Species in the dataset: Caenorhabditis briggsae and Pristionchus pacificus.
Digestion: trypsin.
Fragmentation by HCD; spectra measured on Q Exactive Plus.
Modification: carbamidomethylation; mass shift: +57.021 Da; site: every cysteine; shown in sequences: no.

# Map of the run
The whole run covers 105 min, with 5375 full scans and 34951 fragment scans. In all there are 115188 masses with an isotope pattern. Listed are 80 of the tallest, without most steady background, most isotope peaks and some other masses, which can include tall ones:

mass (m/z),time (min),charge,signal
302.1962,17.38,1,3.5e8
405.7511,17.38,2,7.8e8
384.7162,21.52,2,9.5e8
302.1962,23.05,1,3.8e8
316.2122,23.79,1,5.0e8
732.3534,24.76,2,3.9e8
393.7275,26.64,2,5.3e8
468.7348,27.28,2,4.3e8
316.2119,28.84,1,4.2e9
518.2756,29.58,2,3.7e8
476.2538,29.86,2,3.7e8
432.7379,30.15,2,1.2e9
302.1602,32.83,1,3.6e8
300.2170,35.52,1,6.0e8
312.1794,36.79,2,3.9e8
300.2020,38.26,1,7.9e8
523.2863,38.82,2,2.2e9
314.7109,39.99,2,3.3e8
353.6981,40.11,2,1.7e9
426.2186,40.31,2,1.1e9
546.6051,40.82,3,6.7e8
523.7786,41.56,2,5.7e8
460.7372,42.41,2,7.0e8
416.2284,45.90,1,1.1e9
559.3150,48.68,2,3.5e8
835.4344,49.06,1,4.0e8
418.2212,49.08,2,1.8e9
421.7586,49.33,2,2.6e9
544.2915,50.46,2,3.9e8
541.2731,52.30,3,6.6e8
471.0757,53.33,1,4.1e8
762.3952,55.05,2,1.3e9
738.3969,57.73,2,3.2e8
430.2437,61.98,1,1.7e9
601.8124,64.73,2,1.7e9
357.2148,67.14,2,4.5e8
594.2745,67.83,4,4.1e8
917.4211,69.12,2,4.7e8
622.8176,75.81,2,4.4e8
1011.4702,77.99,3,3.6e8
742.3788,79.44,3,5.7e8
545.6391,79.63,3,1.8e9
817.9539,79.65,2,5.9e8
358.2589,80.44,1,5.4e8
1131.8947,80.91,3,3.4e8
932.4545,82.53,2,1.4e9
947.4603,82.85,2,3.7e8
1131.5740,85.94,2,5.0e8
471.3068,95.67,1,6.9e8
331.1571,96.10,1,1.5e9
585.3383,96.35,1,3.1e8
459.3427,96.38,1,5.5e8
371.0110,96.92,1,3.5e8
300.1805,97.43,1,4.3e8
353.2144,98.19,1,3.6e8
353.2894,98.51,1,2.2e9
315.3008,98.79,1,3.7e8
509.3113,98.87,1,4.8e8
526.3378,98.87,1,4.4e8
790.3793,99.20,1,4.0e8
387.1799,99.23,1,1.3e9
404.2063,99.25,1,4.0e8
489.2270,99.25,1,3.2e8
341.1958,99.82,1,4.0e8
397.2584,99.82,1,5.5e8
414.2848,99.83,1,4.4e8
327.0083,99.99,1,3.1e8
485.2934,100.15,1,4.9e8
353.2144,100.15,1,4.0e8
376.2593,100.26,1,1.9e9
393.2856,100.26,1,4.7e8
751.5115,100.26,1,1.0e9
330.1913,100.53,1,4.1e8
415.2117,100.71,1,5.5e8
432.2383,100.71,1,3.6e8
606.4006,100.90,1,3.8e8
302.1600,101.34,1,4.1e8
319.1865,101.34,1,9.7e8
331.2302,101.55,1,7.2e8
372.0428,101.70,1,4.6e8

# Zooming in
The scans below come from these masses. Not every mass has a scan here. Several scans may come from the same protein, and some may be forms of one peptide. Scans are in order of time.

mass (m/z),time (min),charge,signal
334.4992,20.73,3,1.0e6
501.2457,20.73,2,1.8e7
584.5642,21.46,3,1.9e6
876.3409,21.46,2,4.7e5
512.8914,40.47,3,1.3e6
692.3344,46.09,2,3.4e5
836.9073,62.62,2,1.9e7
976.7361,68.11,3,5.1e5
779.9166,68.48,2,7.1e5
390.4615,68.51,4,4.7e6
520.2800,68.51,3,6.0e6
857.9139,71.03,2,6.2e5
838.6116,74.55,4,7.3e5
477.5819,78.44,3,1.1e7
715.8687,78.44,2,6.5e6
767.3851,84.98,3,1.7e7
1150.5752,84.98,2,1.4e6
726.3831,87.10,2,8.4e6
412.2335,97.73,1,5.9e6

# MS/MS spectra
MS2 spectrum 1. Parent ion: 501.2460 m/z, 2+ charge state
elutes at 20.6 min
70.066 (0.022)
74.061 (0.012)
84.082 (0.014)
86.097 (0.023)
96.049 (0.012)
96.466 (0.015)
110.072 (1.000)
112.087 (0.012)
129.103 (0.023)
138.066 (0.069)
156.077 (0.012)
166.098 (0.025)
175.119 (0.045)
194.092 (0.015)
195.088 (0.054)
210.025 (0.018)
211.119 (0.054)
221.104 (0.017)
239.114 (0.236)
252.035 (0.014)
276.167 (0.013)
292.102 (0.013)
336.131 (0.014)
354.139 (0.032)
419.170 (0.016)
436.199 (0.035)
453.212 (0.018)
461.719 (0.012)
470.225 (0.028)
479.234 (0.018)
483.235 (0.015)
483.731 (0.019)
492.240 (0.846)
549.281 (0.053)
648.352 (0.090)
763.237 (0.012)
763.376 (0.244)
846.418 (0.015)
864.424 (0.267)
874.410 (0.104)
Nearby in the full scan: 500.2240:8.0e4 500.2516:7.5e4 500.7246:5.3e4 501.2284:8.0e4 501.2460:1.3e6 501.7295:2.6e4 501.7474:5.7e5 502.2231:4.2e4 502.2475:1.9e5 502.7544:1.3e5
Labelled peaks: y1+ 175.119 | y2+ 276.167 | y3+ 436.199 | y4+ 549.281 | y5+ 648.352 | y6+ 763.376 | y7+ 864.424 | b2+ 239.114 | b3+ 354.139 | b4+ 453.212 | y3-NH3+ 419.170 | y7-H2O+ 846.418 | b2-H2O+ 221.104 | b3-H2O+ 336.131 | a2+ 211.119 | p-H2O++ 492.240 | imm T 74.061 | imm L/I 86.097 | imm H 110.072 | imm R-NH3 112.087
Ranked matches:
#1 HTDVICTR	0.99

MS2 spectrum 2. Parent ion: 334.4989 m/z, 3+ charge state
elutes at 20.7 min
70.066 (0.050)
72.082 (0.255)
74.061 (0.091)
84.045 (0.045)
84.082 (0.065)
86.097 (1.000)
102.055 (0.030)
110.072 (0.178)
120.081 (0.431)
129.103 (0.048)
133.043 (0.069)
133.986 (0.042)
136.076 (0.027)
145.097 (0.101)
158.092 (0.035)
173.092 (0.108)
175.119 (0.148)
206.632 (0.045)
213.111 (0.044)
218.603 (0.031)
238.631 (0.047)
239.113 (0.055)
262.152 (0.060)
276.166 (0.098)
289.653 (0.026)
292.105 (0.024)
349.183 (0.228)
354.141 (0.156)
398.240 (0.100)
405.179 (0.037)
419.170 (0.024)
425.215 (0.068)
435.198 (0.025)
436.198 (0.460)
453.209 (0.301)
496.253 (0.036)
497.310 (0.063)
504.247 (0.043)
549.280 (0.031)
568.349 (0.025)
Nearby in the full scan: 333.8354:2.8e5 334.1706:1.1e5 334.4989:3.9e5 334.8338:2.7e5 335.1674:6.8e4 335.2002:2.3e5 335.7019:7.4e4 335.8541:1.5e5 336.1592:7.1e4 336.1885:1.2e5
The same neutral mass as scan 1, in a different charge state and at about the same time. The peaks in common include scan 1's b2+, b3+, b4+, y1+, y2+, y3+ and y4+.
Labelled peaks: y1+ 175.119 | y2+ 276.166 | y3+ 436.198 | y3++ 218.603 | y4+ 549.280 | b2+ 239.113 | b3+ 354.141 | b4+ 453.209 | y1-NH3+ 158.092 | y3-NH3+ 419.170 | b4-H2O+ 435.198 | b7-H2O++ 405.179 | a4+ 425.215 | imm V 72.082 | imm T 74.061 | imm L/I 86.097 | imm H 110.072 | imm C(cam) 133.043
Ranked matches:
#1 HTDVICTR	0.99

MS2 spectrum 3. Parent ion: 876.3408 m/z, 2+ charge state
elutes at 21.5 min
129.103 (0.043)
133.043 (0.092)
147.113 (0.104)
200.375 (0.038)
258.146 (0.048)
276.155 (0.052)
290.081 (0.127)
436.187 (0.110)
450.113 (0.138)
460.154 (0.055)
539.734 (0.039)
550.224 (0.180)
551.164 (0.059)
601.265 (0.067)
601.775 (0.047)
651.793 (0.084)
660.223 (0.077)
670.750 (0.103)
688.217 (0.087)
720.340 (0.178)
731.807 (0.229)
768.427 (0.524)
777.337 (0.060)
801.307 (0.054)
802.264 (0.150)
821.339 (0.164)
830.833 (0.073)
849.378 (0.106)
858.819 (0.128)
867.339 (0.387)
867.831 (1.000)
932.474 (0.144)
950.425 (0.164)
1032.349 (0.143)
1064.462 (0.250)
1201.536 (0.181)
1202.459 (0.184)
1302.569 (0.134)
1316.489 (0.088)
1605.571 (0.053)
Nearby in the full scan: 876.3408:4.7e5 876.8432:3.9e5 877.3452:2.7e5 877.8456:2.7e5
Labelled peaks: y1+ 147.113 | y2+ 276.155 | y3+ 436.187 | y4+ 550.224 | y6+ 720.340 | y7+ 849.378 | y8+ 950.425 | y9+ 1064.462 | y10+ 1201.536 | y10++ 601.265 | y11+ 1302.569 | y11++ 651.793 | y12++ 731.807 | b2+ 290.081 | b3+ 450.113 | b4+ 551.164 | b5+ 688.217 | b6+ 802.264 | b8+ 1032.349 | b10+ 1202.459 | b11+ 1316.489 | b13+ 1605.571 | y1-H2O+ 129.103 | y2-H2O+ 258.146 | a1+ 133.043 | a5+ 660.223 | p-H2O++ 867.339 | p-NH3++ 867.831
Ranked matches:
#1 CECTHNTEGLNCEK	0.99

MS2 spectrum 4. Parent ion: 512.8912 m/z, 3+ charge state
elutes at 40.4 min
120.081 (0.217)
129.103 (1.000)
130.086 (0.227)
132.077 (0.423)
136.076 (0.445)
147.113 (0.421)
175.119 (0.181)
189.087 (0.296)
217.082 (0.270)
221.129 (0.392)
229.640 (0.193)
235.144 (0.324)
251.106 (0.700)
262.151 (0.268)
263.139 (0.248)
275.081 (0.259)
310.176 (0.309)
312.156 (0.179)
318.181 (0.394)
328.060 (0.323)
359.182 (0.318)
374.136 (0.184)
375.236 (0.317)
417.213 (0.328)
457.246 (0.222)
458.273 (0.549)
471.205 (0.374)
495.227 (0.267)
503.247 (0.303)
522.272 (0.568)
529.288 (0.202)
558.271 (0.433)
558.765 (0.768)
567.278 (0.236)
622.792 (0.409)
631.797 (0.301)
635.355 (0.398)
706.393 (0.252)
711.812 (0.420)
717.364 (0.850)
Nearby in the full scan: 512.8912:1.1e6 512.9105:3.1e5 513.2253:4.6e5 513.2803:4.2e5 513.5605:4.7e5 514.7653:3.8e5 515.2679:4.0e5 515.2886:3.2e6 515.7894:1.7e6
Labelled peaks: y1+ 147.113 | y2+ 310.176 | y3+ 457.246 | y5+ 717.364 | y5++ 359.182 | y7++ 503.247 | y8++ 567.278 | y9++ 631.797 | y10++ 711.812 | b2+ 275.081 | y1-H2O+ 129.103 | y1-NH3+ 130.086 | y8-NH3++ 558.765 | y9-H2O++ 622.792 | imm F 120.081 | imm Y 136.076
Ranked matches:
#1 NCEQCKPYFYK	0.99

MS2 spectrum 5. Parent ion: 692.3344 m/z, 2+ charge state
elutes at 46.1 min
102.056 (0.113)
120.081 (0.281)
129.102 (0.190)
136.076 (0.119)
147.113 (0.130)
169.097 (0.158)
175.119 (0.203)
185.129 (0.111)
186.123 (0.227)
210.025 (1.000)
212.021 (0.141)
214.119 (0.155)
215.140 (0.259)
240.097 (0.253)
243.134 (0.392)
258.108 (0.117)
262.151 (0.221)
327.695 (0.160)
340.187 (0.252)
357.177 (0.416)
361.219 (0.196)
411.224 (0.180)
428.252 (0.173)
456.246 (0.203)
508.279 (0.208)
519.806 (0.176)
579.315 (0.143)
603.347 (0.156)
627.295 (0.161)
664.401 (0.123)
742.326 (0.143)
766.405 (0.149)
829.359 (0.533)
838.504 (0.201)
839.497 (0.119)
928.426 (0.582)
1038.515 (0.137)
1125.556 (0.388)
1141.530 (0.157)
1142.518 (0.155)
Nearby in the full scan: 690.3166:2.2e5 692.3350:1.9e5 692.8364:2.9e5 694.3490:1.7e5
Labelled peaks: y1+ 147.113 | y5+ 627.295 | y6+ 742.326 | y7+ 829.359 | y8+ 928.426 | y10+ 1141.530 | b2+ 243.134 | b3+ 357.177 | b4+ 456.246 | y1-H2O+ 129.102 | a2+ 215.140 | a4+ 428.252 | imm E 102.056 | imm Y 136.076
Ranked matches:
#1 IENVVSDSYETK	0.98

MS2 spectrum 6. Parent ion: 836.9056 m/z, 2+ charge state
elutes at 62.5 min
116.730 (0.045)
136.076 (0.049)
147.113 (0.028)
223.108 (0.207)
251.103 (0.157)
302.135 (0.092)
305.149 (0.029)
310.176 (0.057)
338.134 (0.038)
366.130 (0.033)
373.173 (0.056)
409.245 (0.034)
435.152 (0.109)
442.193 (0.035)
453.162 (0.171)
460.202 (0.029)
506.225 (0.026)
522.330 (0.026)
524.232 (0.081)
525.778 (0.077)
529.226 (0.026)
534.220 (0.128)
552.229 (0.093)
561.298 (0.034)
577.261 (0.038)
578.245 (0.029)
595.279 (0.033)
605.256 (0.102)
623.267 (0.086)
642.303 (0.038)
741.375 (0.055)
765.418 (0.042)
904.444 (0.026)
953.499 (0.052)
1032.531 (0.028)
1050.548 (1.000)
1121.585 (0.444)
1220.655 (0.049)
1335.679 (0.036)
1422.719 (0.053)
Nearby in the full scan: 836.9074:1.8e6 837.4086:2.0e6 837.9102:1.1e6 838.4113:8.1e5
Labelled peaks: y1+ 147.113 | y2+ 310.176 | y3+ 409.245 | y4+ 522.330 | y7+ 765.418 | y9+ 953.499 | y10+ 1050.548 | y10++ 525.778 | y11+ 1121.585 | y11++ 561.298 | y12+ 1220.655 | y13+ 1335.679 | y14+ 1422.719 | b2+ 251.103 | b3+ 338.134 | b4+ 453.162 | b5+ 552.229 | b6+ 623.267 | y10-H2O+ 1032.531 | b4-H2O+ 435.152 | b5-H2O+ 534.220 | b6-H2O+ 605.256 | a2+ 223.108 | a5+ 524.232 | int(SDV) 302.135 | int(YSD) 366.130 | int(SDVA) 373.173 | int(PSTGGE) 529.226 | imm Y 136.076
Ranked matches:
#1 SYSDVAPSTGGEIVYK	0.99

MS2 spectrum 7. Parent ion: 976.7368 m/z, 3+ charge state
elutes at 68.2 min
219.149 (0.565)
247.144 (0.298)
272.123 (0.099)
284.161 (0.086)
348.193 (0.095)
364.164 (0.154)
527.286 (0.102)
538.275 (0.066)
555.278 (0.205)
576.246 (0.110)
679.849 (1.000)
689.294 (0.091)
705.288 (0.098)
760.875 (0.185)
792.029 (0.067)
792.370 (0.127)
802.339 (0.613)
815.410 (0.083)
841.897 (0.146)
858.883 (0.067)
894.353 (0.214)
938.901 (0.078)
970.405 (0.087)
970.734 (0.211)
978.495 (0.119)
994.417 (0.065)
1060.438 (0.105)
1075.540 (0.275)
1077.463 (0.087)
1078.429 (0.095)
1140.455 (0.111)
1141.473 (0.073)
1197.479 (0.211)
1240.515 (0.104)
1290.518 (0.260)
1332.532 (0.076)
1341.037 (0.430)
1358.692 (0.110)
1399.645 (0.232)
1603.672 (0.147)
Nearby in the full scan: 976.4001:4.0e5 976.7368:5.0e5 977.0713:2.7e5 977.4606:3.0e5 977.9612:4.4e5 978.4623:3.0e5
Labelled peaks: y3+ 364.164 | y5+ 576.246 | y6+ 705.288 | y10+ 1077.463 | y11+ 1240.515 | y12++ 689.294 | y14+ 1603.672 | y14++ 802.339 | y15++ 858.883 | y16++ 938.901 | y18++ 1060.438 | y19++ 1140.455 | y20++ 1197.479 | y22++ 1290.518 | y23++ 1341.037 | y23+++ 894.353 | b2+ 247.144 | b3+ 348.193 | y17-NH3++ 994.417 | y23-NH3++ 1332.532 | a2+ 219.149 | p-H2O+++ 970.405 | p-NH3+++ 970.734
Ranked matches:
#1 FVTGENCDQCIPEHYGLSDEPDGCK via the M+1 peak	0.99

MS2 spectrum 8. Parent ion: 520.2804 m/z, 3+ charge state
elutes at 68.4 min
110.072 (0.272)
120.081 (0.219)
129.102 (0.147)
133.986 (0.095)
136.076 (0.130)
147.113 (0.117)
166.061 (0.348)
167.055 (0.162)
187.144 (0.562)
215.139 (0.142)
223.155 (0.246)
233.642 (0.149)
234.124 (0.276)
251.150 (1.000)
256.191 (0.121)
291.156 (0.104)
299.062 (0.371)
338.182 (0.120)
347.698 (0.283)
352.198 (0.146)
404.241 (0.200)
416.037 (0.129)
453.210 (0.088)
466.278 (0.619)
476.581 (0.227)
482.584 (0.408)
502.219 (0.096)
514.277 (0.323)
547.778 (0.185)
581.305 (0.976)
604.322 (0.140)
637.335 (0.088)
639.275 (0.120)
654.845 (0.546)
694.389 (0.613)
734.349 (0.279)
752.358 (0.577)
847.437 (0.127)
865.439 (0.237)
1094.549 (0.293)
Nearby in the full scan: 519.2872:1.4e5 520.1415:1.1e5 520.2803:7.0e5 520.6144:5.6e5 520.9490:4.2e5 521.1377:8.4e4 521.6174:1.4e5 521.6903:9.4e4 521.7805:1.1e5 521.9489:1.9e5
Labelled peaks: y1+ 147.113 | y3+ 466.278 | y3++ 233.642 | y4+ 581.305 | y4++ 291.156 | y5+ 694.389 | y5++ 347.698 | y6++ 404.241 | y9+ 1094.549 | y9++ 547.778 | y10++ 604.322 | y11++ 654.845 | y12+++ 482.584 | b2+ 251.150 | b3+ 352.198 | b6+ 637.335 | b7+ 752.358 | b8+ 865.439 | y1-H2O+ 129.102 | b7-H2O+ 734.349 | b8-H2O+ 847.437 | a2+ 223.155 | p-H2O+++ 514.277 | int(TL-CO) 187.144 | int(TL) 215.139 | imm H 110.072 | imm Y 136.076
Ranked matches:
#1 LHTLGDDLLDYRK	0.99

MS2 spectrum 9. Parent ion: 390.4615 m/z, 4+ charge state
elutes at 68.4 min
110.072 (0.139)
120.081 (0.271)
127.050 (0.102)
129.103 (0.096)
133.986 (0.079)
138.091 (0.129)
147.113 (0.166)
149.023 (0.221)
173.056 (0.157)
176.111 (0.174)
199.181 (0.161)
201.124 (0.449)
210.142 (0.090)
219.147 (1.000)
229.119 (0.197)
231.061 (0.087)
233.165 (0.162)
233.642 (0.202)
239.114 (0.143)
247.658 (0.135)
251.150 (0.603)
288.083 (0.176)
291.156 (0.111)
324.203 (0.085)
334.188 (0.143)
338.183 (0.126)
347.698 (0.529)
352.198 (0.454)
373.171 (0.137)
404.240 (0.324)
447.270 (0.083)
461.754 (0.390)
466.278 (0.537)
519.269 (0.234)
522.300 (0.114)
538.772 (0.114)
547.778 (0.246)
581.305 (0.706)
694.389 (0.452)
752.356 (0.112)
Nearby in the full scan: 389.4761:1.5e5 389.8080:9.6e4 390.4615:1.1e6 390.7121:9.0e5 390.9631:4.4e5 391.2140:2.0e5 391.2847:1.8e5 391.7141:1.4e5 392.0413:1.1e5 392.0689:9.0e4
The same neutral mass as scan 8, at another charge and at about the same time. Shared peaks include that scan's y3+, y3++, y4+, y4++, y5+, y5++, y6++ and y9++.
Labelled peaks: y1+ 147.113 | y3+ 466.278 | y3++ 233.642 | y4+ 581.305 | y4++ 291.156 | y5+ 694.389 | y5++ 347.698 | y6++ 404.240 | y7++ 461.754 | y8++ 519.269 | y9++ 547.778 | b2+ 251.150 | b3+ 352.198 | b5+ 522.300 | b7+ 752.356 | y1-H2O+ 129.103 | y9-H2O++ 538.772 | b3-H2O+ 334.188 | b4-H2O+ 447.270 | a3+ 324.203 | int(GD) 173.056 | int(DL-CO) 201.124 | int(DL) 229.119 | int(DD) 231.061 | int(HT) 239.114 | int(GDD) 288.083 | imm H 110.072
Ranked matches:
#1 LHTLGDDLLDYRK	0.99

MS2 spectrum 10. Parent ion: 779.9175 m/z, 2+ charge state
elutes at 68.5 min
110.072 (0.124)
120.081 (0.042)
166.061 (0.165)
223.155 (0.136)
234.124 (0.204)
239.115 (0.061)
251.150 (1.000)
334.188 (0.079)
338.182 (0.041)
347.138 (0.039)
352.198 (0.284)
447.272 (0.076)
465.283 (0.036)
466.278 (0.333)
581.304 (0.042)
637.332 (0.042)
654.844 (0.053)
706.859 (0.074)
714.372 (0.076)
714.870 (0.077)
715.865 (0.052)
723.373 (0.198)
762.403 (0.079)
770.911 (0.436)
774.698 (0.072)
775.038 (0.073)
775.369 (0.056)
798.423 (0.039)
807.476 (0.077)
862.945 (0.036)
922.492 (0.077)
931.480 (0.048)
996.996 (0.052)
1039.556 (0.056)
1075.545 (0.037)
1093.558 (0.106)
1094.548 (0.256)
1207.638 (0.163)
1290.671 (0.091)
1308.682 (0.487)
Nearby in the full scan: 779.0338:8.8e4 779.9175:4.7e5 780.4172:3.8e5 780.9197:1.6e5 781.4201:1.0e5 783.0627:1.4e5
Same neutral mass as scan 8, at another charge and at about the same time. Shared peaks include scan 8's b2+, b3+, b6+, y3+, y4+, y9+ and y11++.
Labelled peaks: y3+ 466.278 | y4+ 581.304 | y6+ 807.476 | y7+ 922.492 | y9+ 1094.548 | y10+ 1207.638 | y11+ 1308.682 | y11++ 654.844 | y12++ 723.373 | b2+ 251.150 | b3+ 352.198 | b4+ 465.283 | b6+ 637.332 | b10+ 1093.558 | b12++ 706.859 | y11-H2O+ 1290.671 | y12-H2O++ 714.372 | b3-H2O+ 334.188 | b4-H2O+ 447.272 | b10-H2O+ 1075.545 | a2+ 223.155 | p-H2O++ 770.911 | int(HT) 239.115 | imm H 110.072 | y12-H2O++ isotope 714.870
Ranked matches:
#1 LHTLGDDLLDYRK	0.99

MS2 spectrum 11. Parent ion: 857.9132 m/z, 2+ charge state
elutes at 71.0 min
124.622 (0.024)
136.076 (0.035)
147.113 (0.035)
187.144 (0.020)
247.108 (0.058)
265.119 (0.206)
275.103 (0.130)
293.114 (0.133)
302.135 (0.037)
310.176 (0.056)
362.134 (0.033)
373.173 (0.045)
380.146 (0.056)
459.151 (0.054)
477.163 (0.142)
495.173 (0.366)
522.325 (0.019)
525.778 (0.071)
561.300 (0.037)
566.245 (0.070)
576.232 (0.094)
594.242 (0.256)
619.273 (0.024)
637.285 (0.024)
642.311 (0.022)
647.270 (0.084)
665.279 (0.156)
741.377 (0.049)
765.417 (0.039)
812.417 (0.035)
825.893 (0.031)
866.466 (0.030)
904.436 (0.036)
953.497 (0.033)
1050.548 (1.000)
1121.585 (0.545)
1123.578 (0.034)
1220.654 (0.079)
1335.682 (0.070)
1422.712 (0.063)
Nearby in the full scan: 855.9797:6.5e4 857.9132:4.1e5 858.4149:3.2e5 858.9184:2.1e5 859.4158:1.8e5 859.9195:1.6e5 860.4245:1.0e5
Against scan 6, this peptide measures about 42.02 Da heavier. The peaks in common include scan 6's y9+, y10+, y10++, y11+, y11++, y12+, y13+ and y14+. Shifted by that mass: that scan's b2+ to 293.114, b3+ to 380.146, b4+ to 495.173, b5+ to 594.242, b6+ to 665.279.
Labelled peaks: y1+ 147.113 | y2+ 310.176 | y4+ 522.325 | y7+ 765.417 | y8+ 866.466 | y9+ 953.497 | y10+ 1050.548 | y10++ 525.778 | y11+ 1121.585 | y11++ 561.300 | y12+ 1220.654 | y13+ 1335.682 | y14+ 1422.712 | b2+ 293.114 | b3+ 380.146 | b4+ 495.173 | b5+ 594.242 | b6+ 665.279 | b2-H2O+ 275.103 | b3-H2O+ 362.134 | b4-H2O+ 477.163 | b5-H2O+ 576.232 | b6-H2O+ 647.270 | a2+ 265.119 | a5+ 566.245 | a6+ 637.285 | int(SDV) 302.135 | int(SDVA) 373.173 | imm Y 136.076
Ranked matches:
#1 (+42.01)-SYSDVAPSTGGEIVYK	0.85

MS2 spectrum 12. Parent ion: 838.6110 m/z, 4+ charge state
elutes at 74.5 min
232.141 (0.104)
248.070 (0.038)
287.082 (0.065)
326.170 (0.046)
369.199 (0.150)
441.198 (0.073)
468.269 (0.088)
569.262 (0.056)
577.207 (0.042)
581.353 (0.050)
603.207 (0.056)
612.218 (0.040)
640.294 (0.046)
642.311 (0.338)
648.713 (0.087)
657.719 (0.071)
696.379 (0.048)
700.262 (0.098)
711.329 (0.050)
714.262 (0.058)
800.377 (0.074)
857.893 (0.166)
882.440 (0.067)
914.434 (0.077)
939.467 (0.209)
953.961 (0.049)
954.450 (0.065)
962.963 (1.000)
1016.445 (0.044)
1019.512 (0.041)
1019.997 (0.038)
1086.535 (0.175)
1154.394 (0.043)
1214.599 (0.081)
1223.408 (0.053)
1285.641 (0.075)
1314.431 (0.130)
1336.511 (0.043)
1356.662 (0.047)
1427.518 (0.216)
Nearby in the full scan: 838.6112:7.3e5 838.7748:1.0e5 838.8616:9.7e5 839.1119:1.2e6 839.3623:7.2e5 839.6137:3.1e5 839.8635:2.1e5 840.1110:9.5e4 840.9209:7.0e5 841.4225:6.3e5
Labelled peaks: y2+ 232.141 | y3+ 369.199 | y4+ 468.269 | y5+ 581.353 | y6+ 696.379 | y8+ 882.440 | y9+ 939.467 | y10+ 1086.535 | y11+ 1214.599 | y12+ 1285.641 | y13+ 1356.662 | y15++ 800.377 | y16++ 857.893 | y17++ 914.434 | y18++ 962.963 | y18+++ 642.311 | y19++ 1019.512 | y28+++ 1016.445 | b11+ 1154.394 | b12+ 1314.431 | b12++ 657.719 | b13+ 1427.518 | b13++ 714.262 | y18-H2O++ 953.961 | y18-NH3++ 954.450 | b3-H2O+ 287.082 | b12-H2O++ 648.713 | int(SC) 248.070 | int(PID) 326.170 | int(PIDD) 441.198 | int(PIDDQA) 640.294
Ranked matches:
#1 GSCSCYGHASSCIPIDDQAAQFGGEDIVHGR	0.99

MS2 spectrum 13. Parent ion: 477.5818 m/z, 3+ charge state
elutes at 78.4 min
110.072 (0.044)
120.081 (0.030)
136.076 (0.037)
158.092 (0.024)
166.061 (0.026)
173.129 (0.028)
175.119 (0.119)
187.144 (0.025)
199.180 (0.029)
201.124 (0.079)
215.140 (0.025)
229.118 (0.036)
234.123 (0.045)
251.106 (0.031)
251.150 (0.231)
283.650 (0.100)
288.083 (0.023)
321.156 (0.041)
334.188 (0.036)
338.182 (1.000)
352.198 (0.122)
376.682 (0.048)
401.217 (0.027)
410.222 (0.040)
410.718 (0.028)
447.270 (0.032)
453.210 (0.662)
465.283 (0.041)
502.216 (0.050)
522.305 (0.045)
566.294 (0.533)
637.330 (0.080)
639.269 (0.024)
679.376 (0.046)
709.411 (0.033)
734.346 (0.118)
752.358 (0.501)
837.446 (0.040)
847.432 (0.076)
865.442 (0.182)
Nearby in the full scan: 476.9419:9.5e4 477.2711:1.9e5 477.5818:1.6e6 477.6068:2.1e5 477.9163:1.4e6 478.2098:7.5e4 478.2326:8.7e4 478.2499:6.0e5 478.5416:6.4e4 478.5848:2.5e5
Compared with scan 9, this peptide measures about 128.09 Da lighter. Shared peaks include scan 9's b2+, b3+, b5+ and b7+. Moved by the same mass, divided by the ion's charge: that scan's y3+ to 338.182 (y2+ here), y4+ to 453.210 (y3+ here), y5+ to 566.294 (y4+ here), y5++ to 283.650 (y4++ here).
Labelled peaks: y1+ 175.119 | y2+ 338.182 | y3+ 453.210 | y4+ 566.294 | y4++ 283.650 | y5+ 679.376 | b2+ 251.150 | b3+ 352.198 | b4+ 465.283 | b5+ 522.305 | b6+ 637.330 | b7+ 752.358 | b7++ 376.682 | b8+ 865.442 | y1-NH3+ 158.092 | y2-NH3+ 321.156 | b3-H2O+ 334.188 | b4-H2O+ 447.270 | b7-H2O+ 734.346 | b8-H2O+ 847.432 | a8+ 837.446 | int(TL-CO) 187.144 | int(DL-CO) 201.124 | int(TL) 215.140 | int(DL) 229.118 | int(GDD) 288.083 | imm H 110.072 | imm Y 136.076
Ranked matches:
#1 LHTLGDDLLDYR	0.99

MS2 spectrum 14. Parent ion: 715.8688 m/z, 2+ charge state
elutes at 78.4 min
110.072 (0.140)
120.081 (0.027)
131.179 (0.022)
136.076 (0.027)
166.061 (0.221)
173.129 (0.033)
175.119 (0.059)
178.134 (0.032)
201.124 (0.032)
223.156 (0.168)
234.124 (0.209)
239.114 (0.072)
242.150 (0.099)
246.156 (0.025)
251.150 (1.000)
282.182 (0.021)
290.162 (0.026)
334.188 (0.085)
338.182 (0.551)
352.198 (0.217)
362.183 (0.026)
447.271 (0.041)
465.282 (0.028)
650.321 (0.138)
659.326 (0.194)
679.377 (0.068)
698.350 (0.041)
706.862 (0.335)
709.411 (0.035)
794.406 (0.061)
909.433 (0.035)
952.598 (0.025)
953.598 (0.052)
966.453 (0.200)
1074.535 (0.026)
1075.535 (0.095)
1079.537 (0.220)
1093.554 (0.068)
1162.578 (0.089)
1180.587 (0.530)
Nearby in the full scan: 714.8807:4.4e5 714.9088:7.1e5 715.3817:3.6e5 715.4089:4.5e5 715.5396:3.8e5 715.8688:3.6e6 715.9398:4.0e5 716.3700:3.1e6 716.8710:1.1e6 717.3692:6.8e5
The same neutral mass as scan 13, at another charge and at about the same time. The peaks in common include that scan's b2+, b3+, b4+, y1+, y2+ and y5+.
Labelled peaks: y1+ 175.119 | y2+ 338.182 | y5+ 679.377 | y6+ 794.406 | y7+ 909.433 | y8+ 966.453 | y9+ 1079.537 | y10+ 1180.587 | y11++ 659.326 | b2+ 251.150 | b3+ 352.198 | b4+ 465.282 | b10+ 1093.554 | y10-H2O+ 1162.578 | y11-H2O++ 650.321 | b3-H2O+ 334.188 | b4-H2O+ 447.271 | b10-H2O+ 1075.535 | a2+ 223.156 | p-H2O++ 706.862 | int(HT) 239.114 | imm H 110.072 | imm Y 136.076
Ranked matches:
#1 LHTLGDDLLDYR	0.99

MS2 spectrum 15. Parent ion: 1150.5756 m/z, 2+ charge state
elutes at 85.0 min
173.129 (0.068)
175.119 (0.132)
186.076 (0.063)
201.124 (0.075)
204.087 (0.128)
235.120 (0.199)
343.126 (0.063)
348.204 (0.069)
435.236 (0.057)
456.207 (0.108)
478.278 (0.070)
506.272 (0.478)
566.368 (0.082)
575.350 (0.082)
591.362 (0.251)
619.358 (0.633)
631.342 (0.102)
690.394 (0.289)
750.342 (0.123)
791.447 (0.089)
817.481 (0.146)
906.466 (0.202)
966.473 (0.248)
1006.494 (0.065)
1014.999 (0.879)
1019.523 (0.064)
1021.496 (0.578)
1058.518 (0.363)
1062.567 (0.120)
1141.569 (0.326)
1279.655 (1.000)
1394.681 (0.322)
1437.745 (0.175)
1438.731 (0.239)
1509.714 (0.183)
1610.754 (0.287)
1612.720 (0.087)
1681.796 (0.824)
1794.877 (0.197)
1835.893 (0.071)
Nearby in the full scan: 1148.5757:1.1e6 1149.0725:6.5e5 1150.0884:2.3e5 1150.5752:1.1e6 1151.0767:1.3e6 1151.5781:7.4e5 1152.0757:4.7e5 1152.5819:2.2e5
Labelled peaks: y1+ 175.119 | y5+ 575.350 | y7+ 817.481 | y11+ 1279.655 | y12+ 1394.681 | y13+ 1509.714 | y14+ 1610.754 | y15+ 1681.796 | y16+ 1794.877 | y17++ 966.473 | y18++ 1014.999 | y19++ 1058.518 | b5+ 506.272 | b6+ 619.358 | b7+ 690.394 | b8+ 791.447 | b9+ 906.466 | b10+ 1021.496 | b15+ 1612.720 | y18-NH3++ 1006.494 | a5+ 478.278 | a6+ 591.362 | p-H2O++ 1141.569 | int(IS-CO) 173.129 | int(IS) 201.124 | int(PH) 235.120 | int(PHI) 348.204 | int(ISPH) 435.236
Ranked matches:
#1 AISPHIATDDPYSDEISSLLR	0.99

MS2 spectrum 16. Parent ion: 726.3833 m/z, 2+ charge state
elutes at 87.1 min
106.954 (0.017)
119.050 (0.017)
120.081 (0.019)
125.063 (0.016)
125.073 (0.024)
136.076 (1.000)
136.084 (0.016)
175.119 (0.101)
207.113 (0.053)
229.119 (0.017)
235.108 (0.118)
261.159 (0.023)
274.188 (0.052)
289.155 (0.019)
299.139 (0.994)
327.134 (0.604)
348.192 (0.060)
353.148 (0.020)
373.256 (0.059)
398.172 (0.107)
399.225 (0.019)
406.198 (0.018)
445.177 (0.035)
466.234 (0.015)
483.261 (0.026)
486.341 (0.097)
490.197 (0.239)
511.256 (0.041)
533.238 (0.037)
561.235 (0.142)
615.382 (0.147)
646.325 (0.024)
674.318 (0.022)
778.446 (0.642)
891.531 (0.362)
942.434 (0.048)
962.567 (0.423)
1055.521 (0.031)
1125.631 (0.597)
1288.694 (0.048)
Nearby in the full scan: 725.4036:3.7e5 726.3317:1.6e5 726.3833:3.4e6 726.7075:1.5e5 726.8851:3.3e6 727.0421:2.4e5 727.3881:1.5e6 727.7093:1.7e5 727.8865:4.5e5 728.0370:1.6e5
Labelled peaks: y1+ 175.119 | y2+ 274.188 | y3+ 373.256 | y4+ 486.341 | y5+ 615.382 | y6+ 778.446 | y7+ 891.531 | y8+ 962.567 | y9+ 1125.631 | y10+ 1288.694 | b2+ 327.134 | b3+ 490.197 | b4+ 561.235 | b5+ 674.318 | a2+ 299.139 | a4+ 533.238 | a5+ 646.325 | int(YA-CO) 207.113 | int(YA) 235.108 | int(YAI) 348.192 | int(YYA) 398.172 | int(IYE) 406.198 | int(YYAI) 511.256 | imm Y 136.076
Ranked matches:
#1 YYYAIYEIVVR	0.99

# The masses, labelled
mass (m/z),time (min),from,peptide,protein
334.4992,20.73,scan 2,HTDVICTR,Lam-1 (A0A2A6CB13)
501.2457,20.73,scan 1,HTDVICTR,Lam-1 (A0A2A6CB13)
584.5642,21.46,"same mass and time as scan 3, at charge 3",CECTHNTEGLNCEK,Lam-1 (A0A2A6CB13)
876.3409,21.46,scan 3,CECTHNTEGLNCEK,Lam-1 (A0A2A6CB13)
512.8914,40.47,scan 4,NCEQCKPYFYK,Lam-1 (A0A2A6CB13)
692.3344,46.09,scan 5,IENVVSDSYETK,Lam-1 (A0A2A6CB13)
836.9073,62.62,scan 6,SYSDVAPSTGGEIVYK,Lam-1 (A0A2A6CB13)
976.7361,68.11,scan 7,FVTGENCDQCIPEHYGLSDEPDGCK via the M+1 peak,Lam-1 (A0A2A6CB13)
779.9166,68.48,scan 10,LHTLGDDLLDYRK,Lam-1 (A0A2A6CB13)
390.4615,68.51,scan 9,LHTLGDDLLDYRK,Lam-1 (A0A2A6CB13)
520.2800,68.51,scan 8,LHTLGDDLLDYRK,Lam-1 (A0A2A6CB13)
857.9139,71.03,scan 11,(+42.01)-SYSDVAPSTGGEIVYK,Lam-1 (A0A2A6CB13)
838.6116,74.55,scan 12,GSCSCYGHASSCIPIDDQAAQFGGEDIVHGR,Lam-1 (A0A2A6CB13)
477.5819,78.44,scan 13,LHTLGDDLLDYR,Lam-1 (A0A2A6CB13)
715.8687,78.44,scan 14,LHTLGDDLLDYR,Lam-1 (A0A2A6CB13)
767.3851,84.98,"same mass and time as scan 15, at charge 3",AISPHIATDDPYSDEISSLLR,Lam-1 (A0A2A6CB13)
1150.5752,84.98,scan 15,AISPHIATDDPYSDEISSLLR,Lam-1 (A0A2A6CB13)
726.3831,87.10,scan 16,YYYAIYEIVVR,Lam-1 (A0A2A6CB13)
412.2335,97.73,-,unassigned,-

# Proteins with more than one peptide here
- Scans 1, 2, 3, 4, 5, 6, 7, 8, 9, 10, 11, 12, 13, 14, 15 and 16: 11 peptides of Lam-1 (WBGene00098403, A0A2A6CB13, Pristionchus pacificus). These scans cover residues 92-103, 126-170, 181-193, 199-254, 316-326 and 426-450 of its 2054 residues.